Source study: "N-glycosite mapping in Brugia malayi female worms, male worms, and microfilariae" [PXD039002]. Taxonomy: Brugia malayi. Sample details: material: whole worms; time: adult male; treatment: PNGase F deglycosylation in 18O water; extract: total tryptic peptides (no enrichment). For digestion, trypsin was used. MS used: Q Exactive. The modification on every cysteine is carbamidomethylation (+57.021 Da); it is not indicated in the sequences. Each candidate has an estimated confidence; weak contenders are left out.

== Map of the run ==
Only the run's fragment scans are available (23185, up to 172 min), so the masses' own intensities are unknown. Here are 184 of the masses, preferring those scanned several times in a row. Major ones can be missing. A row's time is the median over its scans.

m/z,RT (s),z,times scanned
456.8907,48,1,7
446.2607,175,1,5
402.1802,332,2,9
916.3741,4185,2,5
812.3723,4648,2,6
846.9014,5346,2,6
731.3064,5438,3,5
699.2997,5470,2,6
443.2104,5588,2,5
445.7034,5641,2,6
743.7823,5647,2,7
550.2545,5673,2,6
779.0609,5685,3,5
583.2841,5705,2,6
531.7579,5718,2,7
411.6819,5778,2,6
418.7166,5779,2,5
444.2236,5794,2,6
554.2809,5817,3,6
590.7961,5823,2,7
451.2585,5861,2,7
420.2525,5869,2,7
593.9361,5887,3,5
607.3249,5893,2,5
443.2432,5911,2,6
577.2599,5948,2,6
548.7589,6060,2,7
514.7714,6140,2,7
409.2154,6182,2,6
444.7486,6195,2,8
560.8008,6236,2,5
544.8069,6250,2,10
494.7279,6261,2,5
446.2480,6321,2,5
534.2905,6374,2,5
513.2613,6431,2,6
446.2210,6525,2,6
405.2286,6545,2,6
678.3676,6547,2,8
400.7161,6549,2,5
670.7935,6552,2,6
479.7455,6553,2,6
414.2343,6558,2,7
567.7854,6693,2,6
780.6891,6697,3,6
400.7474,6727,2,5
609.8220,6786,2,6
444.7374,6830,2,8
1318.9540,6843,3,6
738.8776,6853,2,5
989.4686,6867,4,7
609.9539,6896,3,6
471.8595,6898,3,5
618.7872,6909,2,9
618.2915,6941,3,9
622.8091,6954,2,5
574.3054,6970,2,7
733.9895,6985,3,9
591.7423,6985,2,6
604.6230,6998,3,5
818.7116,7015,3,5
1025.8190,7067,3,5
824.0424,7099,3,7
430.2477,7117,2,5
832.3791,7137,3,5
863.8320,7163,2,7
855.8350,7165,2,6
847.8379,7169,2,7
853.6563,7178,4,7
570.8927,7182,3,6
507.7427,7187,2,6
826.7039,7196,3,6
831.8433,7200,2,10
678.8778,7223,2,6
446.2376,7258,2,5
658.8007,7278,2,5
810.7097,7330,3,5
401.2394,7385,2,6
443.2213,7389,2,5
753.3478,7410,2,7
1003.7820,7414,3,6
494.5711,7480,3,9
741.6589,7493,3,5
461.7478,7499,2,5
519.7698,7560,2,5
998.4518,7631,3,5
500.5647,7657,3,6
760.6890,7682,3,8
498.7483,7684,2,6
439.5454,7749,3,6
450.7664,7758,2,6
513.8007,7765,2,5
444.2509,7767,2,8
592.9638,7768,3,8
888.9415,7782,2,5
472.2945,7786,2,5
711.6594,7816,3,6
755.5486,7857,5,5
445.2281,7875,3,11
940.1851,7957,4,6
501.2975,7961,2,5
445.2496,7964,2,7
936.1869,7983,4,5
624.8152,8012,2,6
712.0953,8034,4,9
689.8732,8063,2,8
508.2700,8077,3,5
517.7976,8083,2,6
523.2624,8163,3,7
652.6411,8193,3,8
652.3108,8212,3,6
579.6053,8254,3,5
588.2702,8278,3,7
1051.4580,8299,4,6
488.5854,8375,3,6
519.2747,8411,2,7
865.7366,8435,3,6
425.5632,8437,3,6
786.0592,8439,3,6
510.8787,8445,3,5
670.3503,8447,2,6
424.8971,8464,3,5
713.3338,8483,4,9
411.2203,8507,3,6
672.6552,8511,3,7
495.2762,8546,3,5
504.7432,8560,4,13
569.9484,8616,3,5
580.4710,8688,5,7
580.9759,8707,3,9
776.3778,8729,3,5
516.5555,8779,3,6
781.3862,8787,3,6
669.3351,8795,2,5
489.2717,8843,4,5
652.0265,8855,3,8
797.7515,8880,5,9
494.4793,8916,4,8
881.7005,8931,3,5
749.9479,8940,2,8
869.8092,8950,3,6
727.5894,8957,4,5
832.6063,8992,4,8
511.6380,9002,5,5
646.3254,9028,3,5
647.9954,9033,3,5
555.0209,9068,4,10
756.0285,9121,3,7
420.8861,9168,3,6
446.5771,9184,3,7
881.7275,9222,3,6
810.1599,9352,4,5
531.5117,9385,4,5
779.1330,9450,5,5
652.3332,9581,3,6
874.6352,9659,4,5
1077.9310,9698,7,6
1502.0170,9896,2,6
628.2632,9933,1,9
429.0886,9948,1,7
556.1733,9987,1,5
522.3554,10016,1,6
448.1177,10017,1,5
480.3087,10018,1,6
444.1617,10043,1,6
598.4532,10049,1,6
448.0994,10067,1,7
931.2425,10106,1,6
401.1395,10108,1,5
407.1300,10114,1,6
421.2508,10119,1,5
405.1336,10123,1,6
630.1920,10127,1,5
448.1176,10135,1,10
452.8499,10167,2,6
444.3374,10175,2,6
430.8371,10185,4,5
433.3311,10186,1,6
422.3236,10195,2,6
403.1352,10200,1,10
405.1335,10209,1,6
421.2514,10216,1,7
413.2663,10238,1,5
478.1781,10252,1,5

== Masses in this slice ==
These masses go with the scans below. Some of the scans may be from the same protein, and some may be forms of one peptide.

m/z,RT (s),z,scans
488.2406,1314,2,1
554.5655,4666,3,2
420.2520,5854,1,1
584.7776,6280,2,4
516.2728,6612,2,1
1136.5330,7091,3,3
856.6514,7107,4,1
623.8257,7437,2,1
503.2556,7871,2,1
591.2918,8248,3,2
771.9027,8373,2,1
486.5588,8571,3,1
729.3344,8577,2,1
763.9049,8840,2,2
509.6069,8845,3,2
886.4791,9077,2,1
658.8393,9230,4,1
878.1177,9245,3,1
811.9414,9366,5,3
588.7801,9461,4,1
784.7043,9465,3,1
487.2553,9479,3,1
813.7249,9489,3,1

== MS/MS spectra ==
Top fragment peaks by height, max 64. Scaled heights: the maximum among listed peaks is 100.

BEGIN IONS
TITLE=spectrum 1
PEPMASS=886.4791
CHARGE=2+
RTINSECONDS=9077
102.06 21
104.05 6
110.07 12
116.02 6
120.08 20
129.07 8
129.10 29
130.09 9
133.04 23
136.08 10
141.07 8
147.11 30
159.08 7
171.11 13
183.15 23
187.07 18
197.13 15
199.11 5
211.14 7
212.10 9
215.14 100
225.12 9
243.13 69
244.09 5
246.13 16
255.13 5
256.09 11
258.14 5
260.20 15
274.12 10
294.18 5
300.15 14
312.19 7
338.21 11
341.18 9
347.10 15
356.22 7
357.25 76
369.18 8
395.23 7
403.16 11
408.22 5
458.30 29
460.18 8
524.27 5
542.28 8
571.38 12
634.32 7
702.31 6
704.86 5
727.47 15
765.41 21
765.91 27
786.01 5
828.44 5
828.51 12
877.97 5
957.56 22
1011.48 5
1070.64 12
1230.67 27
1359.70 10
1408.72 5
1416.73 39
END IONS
Best candidate: ELIGECLETGVLTPLK
Probability: 99%
Source protein: Phosphoenolpyruvate carboxykinase [GTP] (Bma-pck-1, A0A8L7TCE3)
Ion assignments: 102.06 is a1, 129.10 is y1-H2O, 130.09 is y1-NH3, 133.04 is C(cam) immonium, 141.07 is int(TG-H2O), 147.11 is y1, 159.08 is int(TG), 171.11 is int(IG), 183.15 is int(PL-CO), 187.07 is int(GE), 199.11 is int(TP), 211.14 is int(PL), 215.14 is a2, 225.12 is b2-H2O, 243.13 is b2, 246.13 is int(CL-CO), 258.14 is int(TGV), 260.20 is y2, 274.12 is int(CL), 294.18 is int(LTP-H2O), 300.15 is int(IGE), 312.19 is int(LTP), 338.21 is b3-H2O, 347.10 is int(GEC), 356.22 is b3, 357.25 is y3, 395.23 is b4-H2O, 403.16 is int(ECL), 458.30 is y4, 460.18 is int(IGEC), 524.27 is b5-H2O, 542.28 is b5, 571.38 is y5, 702.31 is b6, 727.47 is y7, 765.41 is y14++, 765.91 is y14++ isotope, 828.51 is y8, 957.56 is y9, 1070.64 is y10, 1230.67 is y11, 1359.70 is y12, 1416.73 is y13

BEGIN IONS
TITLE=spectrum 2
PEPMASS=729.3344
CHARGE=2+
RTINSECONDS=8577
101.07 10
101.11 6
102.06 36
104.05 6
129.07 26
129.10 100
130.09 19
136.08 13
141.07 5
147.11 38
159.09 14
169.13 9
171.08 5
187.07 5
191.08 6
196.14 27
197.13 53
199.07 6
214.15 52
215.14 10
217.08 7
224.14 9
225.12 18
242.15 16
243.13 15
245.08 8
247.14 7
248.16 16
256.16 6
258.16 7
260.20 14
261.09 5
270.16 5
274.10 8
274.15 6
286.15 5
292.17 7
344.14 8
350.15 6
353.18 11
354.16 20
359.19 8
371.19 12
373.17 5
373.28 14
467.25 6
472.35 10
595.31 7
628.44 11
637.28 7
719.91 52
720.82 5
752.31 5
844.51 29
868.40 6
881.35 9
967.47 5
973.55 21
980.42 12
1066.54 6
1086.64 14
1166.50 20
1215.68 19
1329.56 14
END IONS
Best candidate: KYWVEDMEETK
Probability: 99%
Source protein: Phosphoenolpyruvate carboxykinase [GTP] (Bma-pck-1, A0A8L7TCE3)
Ion assignments: 101.11 is a1, 102.06 is E immonium, 104.05 is M immonium, 129.10 is y1-H2O, 130.09 is y1-NH3, 136.08 is Y immonium, 147.11 is y1, 159.09 is W immonium, 248.16 is y2, 274.15 is b2-H2O, 292.17 is b2, 344.14 is int(VED), 359.19 is y3-H2O, 637.28 is y5, 720.82 is p-NH3++, 752.31 is y6, 881.35 is y7, 980.42 is y8, 1166.50 is y9, 1329.56 is y10
Probable co-eluting peptide: QIELESEGVVLLK, charge 2, m/z 728.92; its peaks: 242.15 is b2, 260.20 is y2, 371.19 is b3, 373.28 is y3, 472.35 is y4, 628.44 is y6, 844.51 is y8, 973.55 is y9, 1086.64 is y10, 1215.68 is y11

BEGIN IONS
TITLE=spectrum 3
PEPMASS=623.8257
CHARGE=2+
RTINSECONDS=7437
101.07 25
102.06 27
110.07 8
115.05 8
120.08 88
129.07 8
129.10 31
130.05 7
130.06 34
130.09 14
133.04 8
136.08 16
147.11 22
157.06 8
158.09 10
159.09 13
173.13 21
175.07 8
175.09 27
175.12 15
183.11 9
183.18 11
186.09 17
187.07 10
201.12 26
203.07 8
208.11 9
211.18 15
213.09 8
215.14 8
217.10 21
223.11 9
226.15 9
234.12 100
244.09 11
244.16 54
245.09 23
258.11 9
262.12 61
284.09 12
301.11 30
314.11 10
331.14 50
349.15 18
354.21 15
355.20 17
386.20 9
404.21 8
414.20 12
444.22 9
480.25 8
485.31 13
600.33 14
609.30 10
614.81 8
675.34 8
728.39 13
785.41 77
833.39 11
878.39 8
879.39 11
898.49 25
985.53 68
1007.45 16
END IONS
Best candidate: NFSIGQDIQPK
Probability: 99%
Source protein: 60S ribosomal protein L7a (bma-rpl-7a.3, A0A1P6CFB8)
Ion assignments: 101.07 is Q immonium, 120.08 is F immonium, 129.10 is y1-H2O, 130.09 is y1-NH3, 147.11 is y1, 158.09 is int(GQ-CO), 173.13 is int(SI-CO), 183.11 is int(SI-H2O), 186.09 is int(GQ), 201.12 is int(SI), 226.15 is y2-H2O, 234.12 is a2, 244.09 is int(QD), 244.16 is y2, 245.09 is b2-NH3, 262.12 is b2, 301.11 is int(GQD), 331.14 is b3-H2O, 349.15 is b3, 354.21 is y3-H2O, 355.20 is y3-NH3, 386.20 is int(SIGQ), 414.20 is int(IGQD), 444.22 is b4-H2O, 485.31 is y4, 600.33 is y5, 614.81 is p-H2O++, 728.39 is y6, 785.41 is y7, 898.49 is y8, 985.53 is y9

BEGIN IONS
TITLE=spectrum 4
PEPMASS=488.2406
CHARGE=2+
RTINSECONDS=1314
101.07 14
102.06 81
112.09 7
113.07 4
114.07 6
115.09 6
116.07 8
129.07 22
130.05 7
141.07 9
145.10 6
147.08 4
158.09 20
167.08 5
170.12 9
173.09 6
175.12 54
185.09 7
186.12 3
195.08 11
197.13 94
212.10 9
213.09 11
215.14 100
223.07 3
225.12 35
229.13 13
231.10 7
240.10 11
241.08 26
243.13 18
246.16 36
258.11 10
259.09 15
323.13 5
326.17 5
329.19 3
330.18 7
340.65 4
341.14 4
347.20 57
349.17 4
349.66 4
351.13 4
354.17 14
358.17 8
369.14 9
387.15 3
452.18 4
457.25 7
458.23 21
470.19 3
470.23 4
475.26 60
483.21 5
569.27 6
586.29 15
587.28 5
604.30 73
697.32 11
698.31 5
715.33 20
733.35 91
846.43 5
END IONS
Best candidate: ELEEQTAR
Probability: 99%
Source protein: Phosphoenolpyruvate carboxykinase [GTP] (Bma-pck-1, A0A8L7TCE3)
Ion assignments: 101.07 is Q immonium, 102.06 is a1, 112.09 is R-NH3 immonium, 145.10 is int(TA-CO), 158.09 is y1-NH3, 173.09 is int(TA), 175.12 is y1, 215.14 is a2, 225.12 is b2-H2O, 229.13 is y2-NH3, 231.10 is int(EE-CO), 240.10 is int(EQ-H2O), 241.08 is int(EE-H2O), 243.13 is b2, 246.16 is y2, 258.11 is int(EQ), 259.09 is int(EE), 329.19 is y3-H2O, 330.18 is y3-NH3, 347.20 is y3, 354.17 is b3-H2O, 358.17 is y6-H2O++, 369.14 is int(EEQ-H2O), 387.15 is int(EEQ), 457.25 is y4-H2O, 458.23 is y4-NH3, 475.26 is y4, 483.21 is b4-H2O, 586.29 is y5-H2O, 587.28 is y5-NH3, 604.30 is y5, 715.33 is y6-H2O, 733.35 is y6, 846.43 is y7

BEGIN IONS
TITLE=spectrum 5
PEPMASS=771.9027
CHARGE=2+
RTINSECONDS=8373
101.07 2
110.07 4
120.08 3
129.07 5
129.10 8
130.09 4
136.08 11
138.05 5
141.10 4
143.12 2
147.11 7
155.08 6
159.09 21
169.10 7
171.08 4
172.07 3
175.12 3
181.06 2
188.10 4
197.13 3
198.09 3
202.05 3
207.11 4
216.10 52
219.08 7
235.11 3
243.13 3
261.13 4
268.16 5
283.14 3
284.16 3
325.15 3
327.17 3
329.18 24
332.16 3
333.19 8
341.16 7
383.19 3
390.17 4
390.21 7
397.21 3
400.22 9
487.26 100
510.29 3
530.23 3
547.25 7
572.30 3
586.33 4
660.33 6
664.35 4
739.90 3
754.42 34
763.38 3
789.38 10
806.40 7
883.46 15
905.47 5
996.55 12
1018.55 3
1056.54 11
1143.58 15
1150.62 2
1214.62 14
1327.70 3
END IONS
Best candidate: TNLAM(+15.99)LEPAVPGWK
Probability: 99%
Source protein: Phosphoenolpyruvate carboxykinase [GTP] (Bma-pck-1, A0A8L7TCE3)
Ion assignments: 129.10 is y1-H2O, 130.09 is y1-NH3, 141.10 is int(PA-CO), 147.11 is y1, 155.08 is int(PG), 159.09 is W immonium, 169.10 is int(PA), 188.10 is a2, 197.13 is int(VP), 198.09 is b2-H2O, 216.10 is b2, 219.08 is int(AM(+15.99)), 243.13 is int(LE), 261.13 is int(M(+15.99)L), 268.16 is int(PAV), 329.18 is b3, 332.16 is int(LAM(+15.99)), 333.19 is y2, 341.16 is int(PGW), 383.19 is b4-NH3, 390.17 is int(M(+15.99)LE), 390.21 is y3, 397.21 is int(EPAV), 400.22 is b4, 487.26 is y4, 530.23 is b5-NH3, 547.25 is b5, 572.30 is y10++, 586.33 is y5, 660.33 is b6, 664.35 is y12++, 739.90 is p-CH4SO++, 754.42 is y7, 763.38 is p-NH3++, 789.38 is b7, 883.46 is y8, 996.55 is y9, 1056.54 is b10, 1143.58 is y10, 1150.62 is y11-CH4SO, 1214.62 is y11, 1327.70 is y12

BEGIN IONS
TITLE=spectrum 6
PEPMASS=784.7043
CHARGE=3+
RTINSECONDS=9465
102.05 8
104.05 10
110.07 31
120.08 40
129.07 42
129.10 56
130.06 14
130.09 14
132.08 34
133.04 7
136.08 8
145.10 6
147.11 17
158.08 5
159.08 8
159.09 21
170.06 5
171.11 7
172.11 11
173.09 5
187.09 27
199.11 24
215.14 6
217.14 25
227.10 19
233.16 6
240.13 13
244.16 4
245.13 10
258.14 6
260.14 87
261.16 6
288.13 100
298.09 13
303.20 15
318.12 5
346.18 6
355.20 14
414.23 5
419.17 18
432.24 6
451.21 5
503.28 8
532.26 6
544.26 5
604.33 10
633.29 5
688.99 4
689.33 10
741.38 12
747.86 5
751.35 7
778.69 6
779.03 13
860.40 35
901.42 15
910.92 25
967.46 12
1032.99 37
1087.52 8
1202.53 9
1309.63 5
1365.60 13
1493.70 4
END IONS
Best candidate: TWMITPEKYDSVCHTAEGVK
Probability: 99%
Source protein: Phosphoenolpyruvate carboxykinase [GTP] (Bma-pck-1, A0A8L7TCE3)
Ion assignments: 102.05 is E immonium, 104.05 is M immonium, 110.07 is H immonium, 129.10 is y1-H2O, 130.09 is y1-NH3, 133.04 is C(cam) immonium, 136.08 is Y immonium, 145.10 is int(TA-CO), 147.11 is y1, 159.09 is W immonium, 171.11 is int(TP-CO), 173.09 is int(TA), 199.11 is int(TP), 215.14 is int(IT), 217.14 is int(MI-CO), 227.10 is int(PE), 240.13 is int(EK-H2O), 245.13 is int(MI), 258.14 is int(EK), 260.14 is a2, 288.13 is b2, 298.09 is int(CH), 303.20 is y3, 318.12 is int(WM), 346.18 is int(MIT), 355.20 is int(PEK), 414.23 is y4-H2O, 419.17 is b3, 432.24 is y4, 451.21 is y8++, 503.28 is y5, 532.26 is b4, 544.26 is y10++, 604.33 is y6, 633.29 is b10++, 688.99 is y18+++, 689.33 is y18+++ isotope, 741.38 is y7, 778.69 is p-H2O+++, 779.03 is p-NH3+++, 860.40 is y15++, 901.42 is y8, 910.92 is y16++, 967.46 is y17++, 1032.99 is y18++, 1087.52 is y10, 1202.53 is y11, 1365.60 is y12, 1493.70 is y13

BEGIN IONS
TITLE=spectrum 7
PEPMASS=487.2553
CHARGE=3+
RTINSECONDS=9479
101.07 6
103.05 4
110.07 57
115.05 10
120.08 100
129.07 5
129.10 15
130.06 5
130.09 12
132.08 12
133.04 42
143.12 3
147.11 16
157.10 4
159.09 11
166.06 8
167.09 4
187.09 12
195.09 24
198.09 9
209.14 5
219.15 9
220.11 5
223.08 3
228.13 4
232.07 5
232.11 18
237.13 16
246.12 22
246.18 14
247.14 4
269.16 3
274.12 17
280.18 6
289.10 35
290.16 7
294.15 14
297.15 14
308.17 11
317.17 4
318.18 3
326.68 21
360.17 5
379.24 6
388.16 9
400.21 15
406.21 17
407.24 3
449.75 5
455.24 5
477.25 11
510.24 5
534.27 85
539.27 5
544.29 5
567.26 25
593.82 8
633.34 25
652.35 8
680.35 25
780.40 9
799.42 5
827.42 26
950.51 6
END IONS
Best candidate: SWVHGIFVGACVK
Probability: 99%
Source protein: Phosphoenolpyruvate carboxykinase [GTP] (Bma-pck-1, A0A8L7TCE3)
Ion assignments: 101.07 is int(GA-CO), 110.07 is H immonium, 120.08 is F immonium, 129.07 is int(GA), 129.10 is y1-H2O, 130.09 is y1-NH3, 133.04 is C(cam) immonium, 147.11 is y1, 157.10 is int(VG), 159.09 is W immonium, 167.09 is int(HG-CO), 195.09 is int(HG), 209.14 is int(VH-CO), 219.15 is int(FV-CO), 228.13 is int(VGA), 232.07 is int(AC), 237.13 is int(VH), 246.12 is a2, 246.18 is y2, 247.14 is int(FV), 274.12 is b2, 289.10 is int(GAC), 294.15 is int(VHG), 308.17 is int(HGI), 317.17 is y6++, 318.18 is int(GIF), 388.16 is int(VGAC), 406.21 is y3, 407.24 is int(VHGI), 455.24 is int(HGIF), 477.25 is y4, 510.24 is b4, 534.27 is y5, 539.27 is a5, 544.29 is y10++, 567.26 is b5, 593.82 is y11++, 633.34 is y6, 652.35 is a6, 680.35 is b6, 780.40 is y7, 799.42 is a7, 827.42 is b7, 950.51 is y9

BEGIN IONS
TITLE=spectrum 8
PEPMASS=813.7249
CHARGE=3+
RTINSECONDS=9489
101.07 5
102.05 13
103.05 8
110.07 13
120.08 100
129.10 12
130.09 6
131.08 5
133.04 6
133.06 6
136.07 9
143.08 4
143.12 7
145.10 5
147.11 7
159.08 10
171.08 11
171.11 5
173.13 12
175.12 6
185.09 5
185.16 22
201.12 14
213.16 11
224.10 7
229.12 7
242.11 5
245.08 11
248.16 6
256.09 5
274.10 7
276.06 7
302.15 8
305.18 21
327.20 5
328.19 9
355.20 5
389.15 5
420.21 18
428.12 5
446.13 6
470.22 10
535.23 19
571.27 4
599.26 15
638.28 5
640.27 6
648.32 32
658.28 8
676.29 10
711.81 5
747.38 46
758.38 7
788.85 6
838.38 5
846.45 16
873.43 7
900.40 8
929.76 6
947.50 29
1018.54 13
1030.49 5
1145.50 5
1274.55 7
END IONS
Best candidate: VIDCSTPSGLDEFATVVLDDGTK
Probability: 99%
Source protein: BMA-COQ-6, isoform a (Bma-coq-6, A0A1I9G3Q1)
Ion assignments: 102.05 is E immonium, 120.08 is F immonium, 129.10 is y1-H2O, 130.09 is y1-NH3, 131.08 is int(GT-CO), 133.04 is C(cam) immonium, 143.12 is int(GL-CO), 147.11 is y1, 159.08 is int(GT), 171.11 is int(GL), 173.13 is int(TV-CO), 185.09 is int(PS), 185.16 is a2, 201.12 is int(TV), 213.16 is b2, 224.10 is int(PSG-H2O), 229.12 is int(ID), 242.11 is int(PSG), 245.08 is int(DE), 248.16 is y2, 256.09 is int(DGT-H2O), 274.10 is int(DGT), 276.06 is int(DC), 305.18 is y3, 328.19 is b3, 355.20 is int(PSGL), 389.15 is int(IDC), 420.21 is y4, 470.22 is int(PSGLD), 535.23 is y5, 599.26 is int(PSGLDE), 648.32 is y6, 658.28 is b6-H2O, 676.29 is b6, 747.38 is y7, 846.45 is y8, 873.43 is y17-H2O++, 947.50 is y9, 1018.54 is y10, 1030.49 is b10, 1145.50 is b11, 1274.55 is b12

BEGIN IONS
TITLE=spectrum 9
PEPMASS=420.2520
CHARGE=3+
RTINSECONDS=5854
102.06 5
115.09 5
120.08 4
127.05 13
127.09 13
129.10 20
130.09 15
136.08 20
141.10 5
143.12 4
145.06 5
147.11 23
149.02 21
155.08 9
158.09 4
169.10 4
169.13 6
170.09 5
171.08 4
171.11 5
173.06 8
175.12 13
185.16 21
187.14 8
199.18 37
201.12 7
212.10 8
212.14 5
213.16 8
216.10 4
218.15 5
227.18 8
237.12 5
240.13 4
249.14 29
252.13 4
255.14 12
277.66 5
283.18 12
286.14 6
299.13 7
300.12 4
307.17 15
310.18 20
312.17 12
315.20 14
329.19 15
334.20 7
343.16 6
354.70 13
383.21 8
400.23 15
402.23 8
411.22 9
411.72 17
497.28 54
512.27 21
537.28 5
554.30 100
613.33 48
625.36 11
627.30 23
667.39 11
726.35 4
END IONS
Best candidate: no confident match
Part of the spectrum fits: GDIGPAGPR, charge 2, m/z 420.22; its peaks: 173.06 is b2, 175.12 is y1, 286.14 is b3, 329.19 is y3, 343.16 is b4, 400.23 is y4, 497.28 is y5, 554.30 is y6, 667.39 is y7

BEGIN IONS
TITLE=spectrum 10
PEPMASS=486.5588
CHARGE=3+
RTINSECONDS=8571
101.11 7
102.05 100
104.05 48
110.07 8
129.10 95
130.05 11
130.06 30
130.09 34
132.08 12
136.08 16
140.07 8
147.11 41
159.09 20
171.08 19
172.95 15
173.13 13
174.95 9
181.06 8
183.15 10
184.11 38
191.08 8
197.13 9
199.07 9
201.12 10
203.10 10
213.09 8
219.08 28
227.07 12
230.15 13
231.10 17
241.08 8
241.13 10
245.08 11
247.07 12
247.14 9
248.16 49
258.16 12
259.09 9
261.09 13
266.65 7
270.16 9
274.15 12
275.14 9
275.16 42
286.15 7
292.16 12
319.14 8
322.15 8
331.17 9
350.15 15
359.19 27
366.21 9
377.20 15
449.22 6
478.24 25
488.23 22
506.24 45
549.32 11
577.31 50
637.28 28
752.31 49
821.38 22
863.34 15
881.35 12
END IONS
The same neutral mass as scan 2, at another charge and at about the same time. The peaks in common include that scan's b2, y1, y2, y5, y6 and y7.
Best candidate: KYWVEDMEETK
Probability: 99%
Source protein: Phosphoenolpyruvate carboxykinase [GTP] (Bma-pck-1, A0A8L7TCE3)
Ion assignments: 101.11 is a1, 102.05 is E immonium, 104.05 is M immonium, 129.10 is y1-H2O, 130.09 is y1-NH3, 136.08 is Y immonium, 147.11 is y1, 159.09 is W immonium, 203.10 is int(ET-CO), 213.09 is int(ET-H2O), 219.08 is int(DM-CO), 227.07 is int(ED-H2O), 230.15 is y2-H2O, 231.10 is int(ET), 241.08 is int(EE-H2O), 245.08 is int(ED), 247.07 is int(DM), 248.16 is y2, 258.16 is int(WV-CO), 259.09 is int(EE), 261.09 is int(ME), 274.15 is b2-H2O, 275.14 is b2-NH3, 286.15 is int(WV), 292.16 is b2, 319.14 is y5++, 322.15 is int(YW-CO), 350.15 is int(YW), 359.19 is y3-H2O, 377.20 is y3, 449.22 is int(YWV), 478.24 is b3, 488.23 is y4-H2O, 506.24 is y4, 549.32 is a4, 577.31 is b4, 637.28 is y5, 752.31 is y6, 821.38 is b6, 863.34 is y7-H2O, 881.35 is y7

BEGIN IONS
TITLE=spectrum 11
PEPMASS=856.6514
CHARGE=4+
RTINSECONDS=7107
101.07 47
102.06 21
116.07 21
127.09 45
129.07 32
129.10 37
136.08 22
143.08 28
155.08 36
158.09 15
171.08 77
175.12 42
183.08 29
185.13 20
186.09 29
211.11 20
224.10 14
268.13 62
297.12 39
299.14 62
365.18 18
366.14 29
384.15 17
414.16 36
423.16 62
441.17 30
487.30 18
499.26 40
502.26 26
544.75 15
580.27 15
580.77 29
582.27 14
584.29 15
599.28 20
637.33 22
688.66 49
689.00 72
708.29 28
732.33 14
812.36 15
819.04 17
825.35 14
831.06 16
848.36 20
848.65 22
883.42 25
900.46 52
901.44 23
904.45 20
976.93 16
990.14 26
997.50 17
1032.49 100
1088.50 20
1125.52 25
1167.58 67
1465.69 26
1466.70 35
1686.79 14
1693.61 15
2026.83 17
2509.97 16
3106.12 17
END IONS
Best candidate: no reliable match

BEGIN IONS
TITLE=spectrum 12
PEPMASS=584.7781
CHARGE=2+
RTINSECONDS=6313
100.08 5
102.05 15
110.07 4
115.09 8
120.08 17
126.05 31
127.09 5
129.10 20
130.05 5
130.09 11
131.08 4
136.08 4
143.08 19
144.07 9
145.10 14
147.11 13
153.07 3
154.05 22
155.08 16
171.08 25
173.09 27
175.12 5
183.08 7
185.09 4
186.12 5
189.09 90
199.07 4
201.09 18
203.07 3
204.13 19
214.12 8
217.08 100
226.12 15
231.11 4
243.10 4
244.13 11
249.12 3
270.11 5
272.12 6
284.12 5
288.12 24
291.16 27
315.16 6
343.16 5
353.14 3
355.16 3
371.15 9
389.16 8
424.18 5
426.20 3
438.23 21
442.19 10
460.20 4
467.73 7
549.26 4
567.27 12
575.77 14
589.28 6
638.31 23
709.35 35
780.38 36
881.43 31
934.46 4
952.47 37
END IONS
Best candidate: SEATAAAEFSGK
Probability: 99%
Source protein: Phosphoenolpyruvate carboxykinase [GTP] (Bma-pck-1, A0A8L7TCE3)
Ion assignments: 102.05 is E immonium, 115.09 is int(AA-CO), 120.08 is F immonium, 129.10 is y1-H2O, 130.09 is y1-NH3, 143.08 is int(AA), 145.10 is int(AT-CO), 147.11 is y1, 155.08 is int(AT-H2O), 173.09 is int(AT), 183.08 is int(EA-H2O), 186.12 is y2-H2O, 189.09 is a2, 199.07 is b2-H2O, 201.09 is int(EA), 204.13 is y2, 214.12 is int(AAA), 217.08 is b2, 226.12 is int(ATA-H2O), 244.13 is int(ATA), 270.11 is b3-H2O, 272.12 is int(AAE), 288.12 is b3, 291.16 is y3, 315.16 is int(ATAA), 343.16 is int(AAAE), 371.15 is b4-H2O, 389.16 is b4, 438.23 is y4, 442.19 is b5-H2O, 460.20 is b5, 467.73 is y10-H2O++, 549.26 is y5-H2O, 567.27 is y5, 575.77 is p-H2O++, 638.31 is y6, 709.35 is y7, 780.38 is y8, 881.43 is y9, 934.46 is y10-H2O, 952.47 is y10

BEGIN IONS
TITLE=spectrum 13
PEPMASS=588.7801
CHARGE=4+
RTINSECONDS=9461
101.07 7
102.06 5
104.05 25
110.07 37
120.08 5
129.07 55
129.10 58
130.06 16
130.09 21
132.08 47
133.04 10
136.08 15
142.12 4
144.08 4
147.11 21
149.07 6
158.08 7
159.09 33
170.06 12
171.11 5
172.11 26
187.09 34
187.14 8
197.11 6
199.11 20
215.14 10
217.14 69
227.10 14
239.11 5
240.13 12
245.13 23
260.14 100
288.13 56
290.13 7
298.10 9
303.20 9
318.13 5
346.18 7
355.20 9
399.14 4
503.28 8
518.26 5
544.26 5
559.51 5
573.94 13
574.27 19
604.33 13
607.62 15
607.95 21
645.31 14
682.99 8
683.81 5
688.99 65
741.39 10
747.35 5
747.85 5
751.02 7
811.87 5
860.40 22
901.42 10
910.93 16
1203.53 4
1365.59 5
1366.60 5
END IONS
Same neutral mass as scan 6, at another charge and at about the same time. Shared peaks include scan 6's y6, y7, y8, y10++, y12, y15++, y16++ and y18+++.
Best candidate: TWMITPEKYDSVCHTAEGVK
Probability: 99%
Source protein: Phosphoenolpyruvate carboxykinase [GTP] (Bma-pck-1, A0A8L7TCE3)
Ion assignments: 102.06 is E immonium, 104.05 is M immonium, 110.07 is H immonium, 129.10 is y1-H2O, 130.09 is y1-NH3, 133.04 is C(cam) immonium, 136.08 is Y immonium, 147.11 is y1, 159.09 is W immonium, 171.11 is int(TP-CO), 187.14 is int(IT-CO), 199.11 is int(TP), 215.14 is int(IT), 217.14 is int(MI-CO), 227.10 is int(PE), 239.11 is int(HT), 245.13 is int(MI), 260.14 is a2, 288.13 is b2, 290.13 is int(WM-CO), 298.10 is int(CH), 303.20 is y3, 318.13 is int(WM), 346.18 is int(MIT), 355.20 is int(PEK), 399.14 is int(CHT), 503.28 is y5, 518.26 is int(PEKY), 544.26 is y10++, 573.94 is y15+++, 574.27 is y15+++ isotope, 604.33 is y6, 607.62 is y16+++, 607.95 is y16+++ isotope, 645.31 is y17+++, 688.99 is y18+++, 741.39 is y7, 747.35 is y13++, 747.85 is y13++ isotope, 751.02 is y19+++, 811.87 is y14++, 860.40 is y15++, 901.42 is y8, 910.93 is y16++, 1365.59 is y12, 1366.60 is y12 isotope

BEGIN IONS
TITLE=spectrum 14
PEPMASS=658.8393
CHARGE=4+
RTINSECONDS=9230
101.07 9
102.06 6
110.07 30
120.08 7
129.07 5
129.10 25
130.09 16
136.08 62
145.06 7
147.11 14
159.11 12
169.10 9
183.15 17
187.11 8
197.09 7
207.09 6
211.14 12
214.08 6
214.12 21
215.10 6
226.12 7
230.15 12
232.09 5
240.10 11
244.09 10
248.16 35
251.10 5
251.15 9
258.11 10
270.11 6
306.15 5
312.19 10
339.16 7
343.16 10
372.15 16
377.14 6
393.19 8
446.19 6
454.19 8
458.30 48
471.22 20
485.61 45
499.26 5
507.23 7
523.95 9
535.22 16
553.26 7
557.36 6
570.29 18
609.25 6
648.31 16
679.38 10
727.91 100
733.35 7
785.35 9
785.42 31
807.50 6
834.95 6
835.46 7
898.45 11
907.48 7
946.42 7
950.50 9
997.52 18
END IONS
Best candidate: VNEQVYSGSVDPGDQHIHLVPITK
Probability: 99%
Source protein: BMA-UNC-44, isoform a (bma-unc-44, A0A0J9XL62)
Ion assignments: 101.07 is Q immonium, 102.06 is E immonium, 110.07 is H immonium, 129.10 is y1-H2O, 130.09 is y1-NH3, 136.08 is Y immonium, 145.06 is int(SG), 147.11 is y1, 159.11 is int(SV-CO), 169.10 is int(SV-H2O), 183.15 is int(PI-CO), 187.11 is int(SV), 197.09 is b2-NH3, 211.14 is int(PI), 214.08 is int(SGS-H2O), 214.12 is b2, 215.10 is int(VD), 230.15 is y2-H2O, 232.09 is int(SGS), 240.10 is int(EQ-H2O), 244.09 is int(NE), 248.16 is y2, 251.10 is int(YS), 251.15 is int(HI), 258.11 is int(EQ), 270.11 is int(DPG), 312.19 is int(PIT), 343.16 is b3, 372.15 is int(NEQ), 454.19 is b4-NH3, 458.30 is y4, 471.22 is b4, 485.61 is y13+++, 523.95 is y14+++, 535.22 is int(PGDQH), 553.26 is b5-NH3, 557.36 is y5, 570.29 is b5, 648.31 is int(PGDQHI), 679.38 is y12++, 727.91 is y13++, 733.35 is b6, 785.42 is y14++, 807.50 is y7, 834.95 is y15++, 835.46 is y15++ isotope, 946.42 is b9-H2O, 950.50 is y18++

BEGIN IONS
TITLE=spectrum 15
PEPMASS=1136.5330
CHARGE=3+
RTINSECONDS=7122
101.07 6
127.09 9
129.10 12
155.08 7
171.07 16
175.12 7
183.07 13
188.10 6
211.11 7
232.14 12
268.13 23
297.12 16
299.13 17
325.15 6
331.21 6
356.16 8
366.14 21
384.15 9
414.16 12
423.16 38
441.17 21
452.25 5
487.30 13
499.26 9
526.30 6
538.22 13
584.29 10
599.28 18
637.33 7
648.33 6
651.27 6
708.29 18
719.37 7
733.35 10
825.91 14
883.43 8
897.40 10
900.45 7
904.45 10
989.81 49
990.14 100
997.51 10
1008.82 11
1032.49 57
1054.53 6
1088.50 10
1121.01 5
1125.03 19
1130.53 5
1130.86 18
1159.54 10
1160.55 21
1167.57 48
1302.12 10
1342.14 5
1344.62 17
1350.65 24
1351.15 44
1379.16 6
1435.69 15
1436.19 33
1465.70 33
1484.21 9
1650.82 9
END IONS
Best candidate: no confident match

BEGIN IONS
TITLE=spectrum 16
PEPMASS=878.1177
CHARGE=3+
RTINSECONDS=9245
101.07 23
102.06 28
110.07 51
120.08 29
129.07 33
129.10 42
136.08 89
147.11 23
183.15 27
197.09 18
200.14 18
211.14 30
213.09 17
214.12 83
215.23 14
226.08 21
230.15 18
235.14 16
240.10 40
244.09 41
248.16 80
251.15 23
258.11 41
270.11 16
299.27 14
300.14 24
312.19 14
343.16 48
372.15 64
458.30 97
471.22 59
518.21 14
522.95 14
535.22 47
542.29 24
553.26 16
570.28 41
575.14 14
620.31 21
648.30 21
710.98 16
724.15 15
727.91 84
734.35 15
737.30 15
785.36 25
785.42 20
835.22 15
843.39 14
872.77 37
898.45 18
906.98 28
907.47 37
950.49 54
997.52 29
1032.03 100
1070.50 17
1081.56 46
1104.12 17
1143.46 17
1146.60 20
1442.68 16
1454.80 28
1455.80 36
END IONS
Same neutral mass as scan 14, at another charge and at about the same time. Recurring here: scan 14's b4, b5, y1, y2, y4, y13++, y14++ and y18++.
Best candidate: VNEQVYSGSVDPGDQHIHLVPITK
Probability: 90%
Source protein: BMA-UNC-44, isoform a (bma-unc-44, A0A0J9XL62)
Ion assignments: 101.07 is Q immonium, 102.06 is E immonium, 110.07 is H immonium, 129.10 is y1-H2O, 136.08 is Y immonium, 147.11 is y1, 183.15 is int(PI-CO), 197.09 is b2-NH3, 211.14 is int(PI), 213.09 is int(DP), 214.12 is b2, 226.08 is int(NE-H2O), 230.15 is y2-H2O, 240.10 is int(EQ-H2O), 244.09 is int(NE), 248.16 is y2, 251.15 is int(HI), 258.11 is int(EQ), 270.11 is int(DPG), 312.19 is int(PIT), 343.16 is b3, 372.15 is int(NEQ), 458.30 is y4, 471.22 is b4, 535.22 is int(PGDQH), 542.29 is a5, 553.26 is b5-NH3, 570.28 is b5, 648.30 is int(PGDQHI), 727.91 is y13++, 785.42 is y14++, 906.98 is y17++, 907.47 is y17++ isotope, 950.49 is y18++, 1032.03 is y19++, 1081.56 is y20++, 1454.80 is y13, 1455.80 is y13 isotope

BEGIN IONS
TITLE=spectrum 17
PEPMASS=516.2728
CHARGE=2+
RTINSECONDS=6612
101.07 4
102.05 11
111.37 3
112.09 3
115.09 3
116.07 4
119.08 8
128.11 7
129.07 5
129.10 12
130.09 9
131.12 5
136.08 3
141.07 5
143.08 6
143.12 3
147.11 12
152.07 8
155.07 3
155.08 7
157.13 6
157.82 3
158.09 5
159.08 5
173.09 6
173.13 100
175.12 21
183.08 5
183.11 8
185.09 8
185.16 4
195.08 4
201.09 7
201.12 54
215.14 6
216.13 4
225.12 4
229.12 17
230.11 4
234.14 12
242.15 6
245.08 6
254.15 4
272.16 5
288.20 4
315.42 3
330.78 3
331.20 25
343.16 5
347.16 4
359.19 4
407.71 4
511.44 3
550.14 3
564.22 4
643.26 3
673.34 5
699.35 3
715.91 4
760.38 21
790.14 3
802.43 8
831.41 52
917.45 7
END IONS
Best candidate: SLASLNDPSK
Probability: 99%
Source protein: Phosphoenolpyruvate carboxykinase [GTP] (Bma-pck-1, A0A8L7TCE3)
Ion assignments: 129.10 is y1-H2O, 130.09 is y1-NH3, 141.07 is int(AS-H2O), 147.11 is y1, 159.08 is int(AS), 173.13 is a2, 183.11 is b2-H2O, 185.09 is int(PS), 201.12 is b2, 216.13 is y2-H2O, 234.14 is y2, 254.15 is b3-H2O, 272.16 is b3, 331.20 is y3, 343.16 is int(LND), 359.19 is b4, 673.34 is y6, 760.38 is y7, 831.41 is y8

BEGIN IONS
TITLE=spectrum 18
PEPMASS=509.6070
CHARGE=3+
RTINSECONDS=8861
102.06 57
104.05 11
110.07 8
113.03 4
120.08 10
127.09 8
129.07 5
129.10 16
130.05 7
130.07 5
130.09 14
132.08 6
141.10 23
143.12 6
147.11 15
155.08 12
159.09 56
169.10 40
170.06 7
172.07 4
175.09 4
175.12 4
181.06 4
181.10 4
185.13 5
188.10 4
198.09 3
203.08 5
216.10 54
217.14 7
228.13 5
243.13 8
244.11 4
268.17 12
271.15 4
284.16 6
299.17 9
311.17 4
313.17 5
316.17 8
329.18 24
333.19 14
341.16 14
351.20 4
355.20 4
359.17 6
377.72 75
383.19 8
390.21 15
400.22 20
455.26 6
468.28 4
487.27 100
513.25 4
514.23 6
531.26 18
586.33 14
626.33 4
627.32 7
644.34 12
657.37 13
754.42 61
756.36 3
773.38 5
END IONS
Compared with scan 5, this peptide measures about 15.99 Da lighter. Recurring here: scan 5's b3, b4, y1, y2, y3, y4, y5 and y7. Moved by the same mass: that scan's b5 to 531.26, b6 to 644.34, b7 to 773.38.
Best candidate: TNLAMLEPAVPGWK
Probability: 99%
Source protein: Phosphoenolpyruvate carboxykinase [GTP] (Bma-pck-1, A0A8L7TCE3)
Ion assignments: 102.06 is E immonium, 104.05 is M immonium, 127.09 is int(PG-CO), 129.10 is y1-H2O, 130.09 is y1-NH3, 141.10 is int(PA-CO), 147.11 is y1, 155.08 is int(PG), 159.09 is W immonium, 169.10 is int(PA), 175.09 is int(AM-CO), 185.13 is int(LA), 188.10 is a2, 198.09 is b2-H2O, 203.08 is int(AM), 216.10 is b2, 228.13 is int(NL), 243.13 is int(LE), 244.11 is int(GW), 268.17 is int(PAV), 299.17 is int(NLA), 311.17 is b3-H2O, 316.17 is y2-NH3, 329.18 is b3, 333.19 is y2, 341.16 is int(PGW), 377.72 is y7++, 383.19 is b4-NH3, 390.21 is y3, 400.22 is b4, 487.27 is y4, 513.25 is b5-H2O, 514.23 is b5-NH3, 531.26 is b5, 586.33 is y5, 626.33 is b6-H2O, 627.32 is b6-NH3, 644.34 is b6, 657.37 is y6, 754.42 is y7, 756.36 is b7-NH3, 773.38 is b7

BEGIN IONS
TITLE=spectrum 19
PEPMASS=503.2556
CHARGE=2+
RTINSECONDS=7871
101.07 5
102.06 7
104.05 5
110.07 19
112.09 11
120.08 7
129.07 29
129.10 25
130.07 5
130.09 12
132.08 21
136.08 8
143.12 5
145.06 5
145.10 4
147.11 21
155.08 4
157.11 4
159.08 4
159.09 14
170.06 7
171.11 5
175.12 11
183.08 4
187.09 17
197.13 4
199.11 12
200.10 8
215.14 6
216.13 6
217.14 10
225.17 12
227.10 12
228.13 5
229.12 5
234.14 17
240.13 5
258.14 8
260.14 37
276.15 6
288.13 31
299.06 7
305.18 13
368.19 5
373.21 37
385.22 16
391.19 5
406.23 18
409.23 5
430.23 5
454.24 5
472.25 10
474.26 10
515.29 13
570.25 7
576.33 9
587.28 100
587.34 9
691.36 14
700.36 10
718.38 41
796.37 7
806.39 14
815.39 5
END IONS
Best candidate: TWMITPEK
Probability: 99%
Source protein: Phosphoenolpyruvate carboxykinase [GTP] (Bma-pck-1, A0A8L7TCE3)
Ion assignments: 102.06 is E immonium, 104.05 is M immonium, 129.10 is y1-H2O, 130.09 is y1-NH3, 147.11 is y1, 159.09 is W immonium, 229.12 is y4-NH3++, 258.14 is y2-H2O, 260.14 is a2, 276.15 is y2, 288.13 is b2, 373.21 is y3, 474.26 is y4, 587.34 is y5, 700.36 is y6-H2O, 718.38 is y6

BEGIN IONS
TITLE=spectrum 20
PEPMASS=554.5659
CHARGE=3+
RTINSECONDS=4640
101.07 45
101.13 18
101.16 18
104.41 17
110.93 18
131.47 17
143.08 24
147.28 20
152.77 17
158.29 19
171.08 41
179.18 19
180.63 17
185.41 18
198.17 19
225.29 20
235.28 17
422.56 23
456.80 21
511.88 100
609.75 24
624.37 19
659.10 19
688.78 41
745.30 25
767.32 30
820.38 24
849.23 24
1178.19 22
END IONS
Best candidate: unidentified

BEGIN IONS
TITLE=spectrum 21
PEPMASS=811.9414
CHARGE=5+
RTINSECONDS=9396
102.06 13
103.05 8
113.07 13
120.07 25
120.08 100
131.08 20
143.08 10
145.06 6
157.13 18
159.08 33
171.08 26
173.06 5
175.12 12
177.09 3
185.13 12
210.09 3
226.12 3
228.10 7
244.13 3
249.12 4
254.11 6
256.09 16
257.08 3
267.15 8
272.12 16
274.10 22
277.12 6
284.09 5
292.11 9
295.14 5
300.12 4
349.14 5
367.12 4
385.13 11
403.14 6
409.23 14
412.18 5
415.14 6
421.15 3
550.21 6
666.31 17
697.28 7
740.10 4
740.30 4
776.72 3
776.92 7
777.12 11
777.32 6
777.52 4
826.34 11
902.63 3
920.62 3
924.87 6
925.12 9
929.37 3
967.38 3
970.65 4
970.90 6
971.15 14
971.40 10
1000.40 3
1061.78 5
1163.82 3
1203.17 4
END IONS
Best candidate: not identified

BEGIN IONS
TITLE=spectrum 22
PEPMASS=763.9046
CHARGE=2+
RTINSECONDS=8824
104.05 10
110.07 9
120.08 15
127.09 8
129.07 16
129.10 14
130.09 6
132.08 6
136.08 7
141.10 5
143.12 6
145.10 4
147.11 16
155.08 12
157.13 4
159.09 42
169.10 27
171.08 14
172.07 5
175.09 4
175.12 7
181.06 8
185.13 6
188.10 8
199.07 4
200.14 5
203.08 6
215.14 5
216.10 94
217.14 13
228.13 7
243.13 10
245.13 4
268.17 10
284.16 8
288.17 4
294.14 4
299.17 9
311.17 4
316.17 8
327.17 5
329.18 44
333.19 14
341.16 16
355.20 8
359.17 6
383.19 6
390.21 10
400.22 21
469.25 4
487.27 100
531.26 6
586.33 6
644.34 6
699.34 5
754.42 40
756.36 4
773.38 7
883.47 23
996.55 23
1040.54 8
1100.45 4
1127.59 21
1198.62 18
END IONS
Same neutral mass as scan 18, at another charge. The peaks in common include scan 18's b6, b7, y1, y2, y3, y4, y5 and y7.
Best candidate: TNLAMLEPAVPGWK
Probability: 99%
Source protein: Phosphoenolpyruvate carboxykinase [GTP] (Bma-pck-1, A0A8L7TCE3)
Ion assignments: 104.05 is M immonium, 127.09 is int(PG-CO), 129.10 is y1-H2O, 130.09 is y1-NH3, 141.10 is int(PA-CO), 147.11 is y1, 155.08 is int(PG), 157.13 is int(LA-CO), 159.09 is W immonium, 169.10 is int(PA), 175.09 is int(AM-CO), 185.13 is int(LA), 188.10 is a2, 199.07 is b2-NH3, 200.14 is int(NL-CO), 203.08 is int(AM), 215.14 is int(LE-CO), 216.10 is b2, 217.14 is int(ML-CO), 228.13 is int(NL), 243.13 is int(LE), 245.13 is int(ML), 268.17 is int(PAV), 299.17 is int(NLA), 311.17 is b3-H2O, 316.17 is y2-NH3, 329.18 is b3, 333.19 is y2, 341.16 is int(PGW), 383.19 is b4-NH3, 390.21 is y3, 400.22 is b4, 469.25 is y4-H2O, 487.27 is y4, 531.26 is b5, 586.33 is y5, 644.34 is b6, 754.42 is y7, 756.36 is b7-NH3, 773.38 is b7, 883.47 is y8, 996.55 is y9, 1040.54 is b10, 1127.59 is y10, 1198.62 is y11

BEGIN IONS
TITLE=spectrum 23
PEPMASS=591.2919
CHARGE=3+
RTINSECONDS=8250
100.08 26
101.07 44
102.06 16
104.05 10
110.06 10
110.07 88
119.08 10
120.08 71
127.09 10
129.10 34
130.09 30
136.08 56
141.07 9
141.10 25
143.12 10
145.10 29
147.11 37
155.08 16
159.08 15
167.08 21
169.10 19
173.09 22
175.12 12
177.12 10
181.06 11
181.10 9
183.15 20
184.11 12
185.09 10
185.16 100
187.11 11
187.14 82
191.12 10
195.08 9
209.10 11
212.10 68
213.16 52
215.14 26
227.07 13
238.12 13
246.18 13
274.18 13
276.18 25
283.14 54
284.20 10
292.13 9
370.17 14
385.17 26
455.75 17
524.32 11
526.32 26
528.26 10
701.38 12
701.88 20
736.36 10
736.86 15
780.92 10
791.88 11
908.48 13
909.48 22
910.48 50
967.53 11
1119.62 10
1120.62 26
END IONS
Best candidate: ATQDDVFDQHAANLVK
Probability: 90%
Source protein: BMA-AMPH-1 (bma-amph-1, A0A0K0JF81)
Ion assignments: 101.07 is Q immonium, 110.07 is H immonium, 120.08 is F immonium, 129.10 is y1-H2O, 130.09 is y1-NH3, 145.10 is a2, 147.11 is y1, 155.08 is b2-H2O, 173.09 is b2, 246.18 is y2, 283.14 is b3-H2O, 736.36 is y13++, 736.86 is y13++ isotope, 791.88 is y14-NH3++

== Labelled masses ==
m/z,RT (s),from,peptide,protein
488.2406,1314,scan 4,ELEEQTAR,Bma-pck-1
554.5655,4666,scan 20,unlabelled,-
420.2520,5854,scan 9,unlabelled,-
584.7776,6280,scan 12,SEATAAAEFSGK,Bma-pck-1
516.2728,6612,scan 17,SLASLNDPSK,Bma-pck-1
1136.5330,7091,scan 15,unlabelled,-
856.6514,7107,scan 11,unlabelled,-
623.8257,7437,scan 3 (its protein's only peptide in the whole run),NFSIGQDIQPK,bma-rpl-7a.3 (rests on one peptide)
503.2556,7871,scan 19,TWMITPEK,Bma-pck-1
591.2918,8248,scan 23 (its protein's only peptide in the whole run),ATQDDVFDQHAANLVK,bma-amph-1 (rests on one peptide)
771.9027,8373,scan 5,TNLAM(+15.99)LEPAVPGWK,Bma-pck-1
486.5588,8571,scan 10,KYWVEDMEETK,Bma-pck-1
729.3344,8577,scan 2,KYWVEDMEETK,Bma-pck-1
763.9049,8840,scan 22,TNLAMLEPAVPGWK,Bma-pck-1
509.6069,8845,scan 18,TNLAMLEPAVPGWK,Bma-pck-1
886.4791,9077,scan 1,ELIGECLETGVLTPLK,Bma-pck-1
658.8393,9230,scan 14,VNEQVYSGSVDPGDQHIHLVPITK,bma-unc-44
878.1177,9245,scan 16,VNEQVYSGSVDPGDQHIHLVPITK,bma-unc-44
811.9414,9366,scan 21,unlabelled,-
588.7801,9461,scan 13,TWMITPEKYDSVCHTAEGVK,Bma-pck-1
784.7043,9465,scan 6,TWMITPEKYDSVCHTAEGVK,Bma-pck-1
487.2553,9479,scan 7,SWVHGIFVGACVK,Bma-pck-1
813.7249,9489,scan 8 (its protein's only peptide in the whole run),VIDCSTPSGLDEFATVVLDDGTK,Bma-coq-6 (rests on one peptide)

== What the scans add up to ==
- Scans 1, 2, 4, 5, 6, 7, 10, 12, 13, 17, 18, 19 and 22: 9 peptides of Phosphoenolpyruvate carboxykinase [GTP] (Bma-pck-1, A0A8L7TCE3). These scans cover residues 5-14, 70-85, 107-126, 309-322, 468-492, 602-612 and 630-637 of its 642 residues.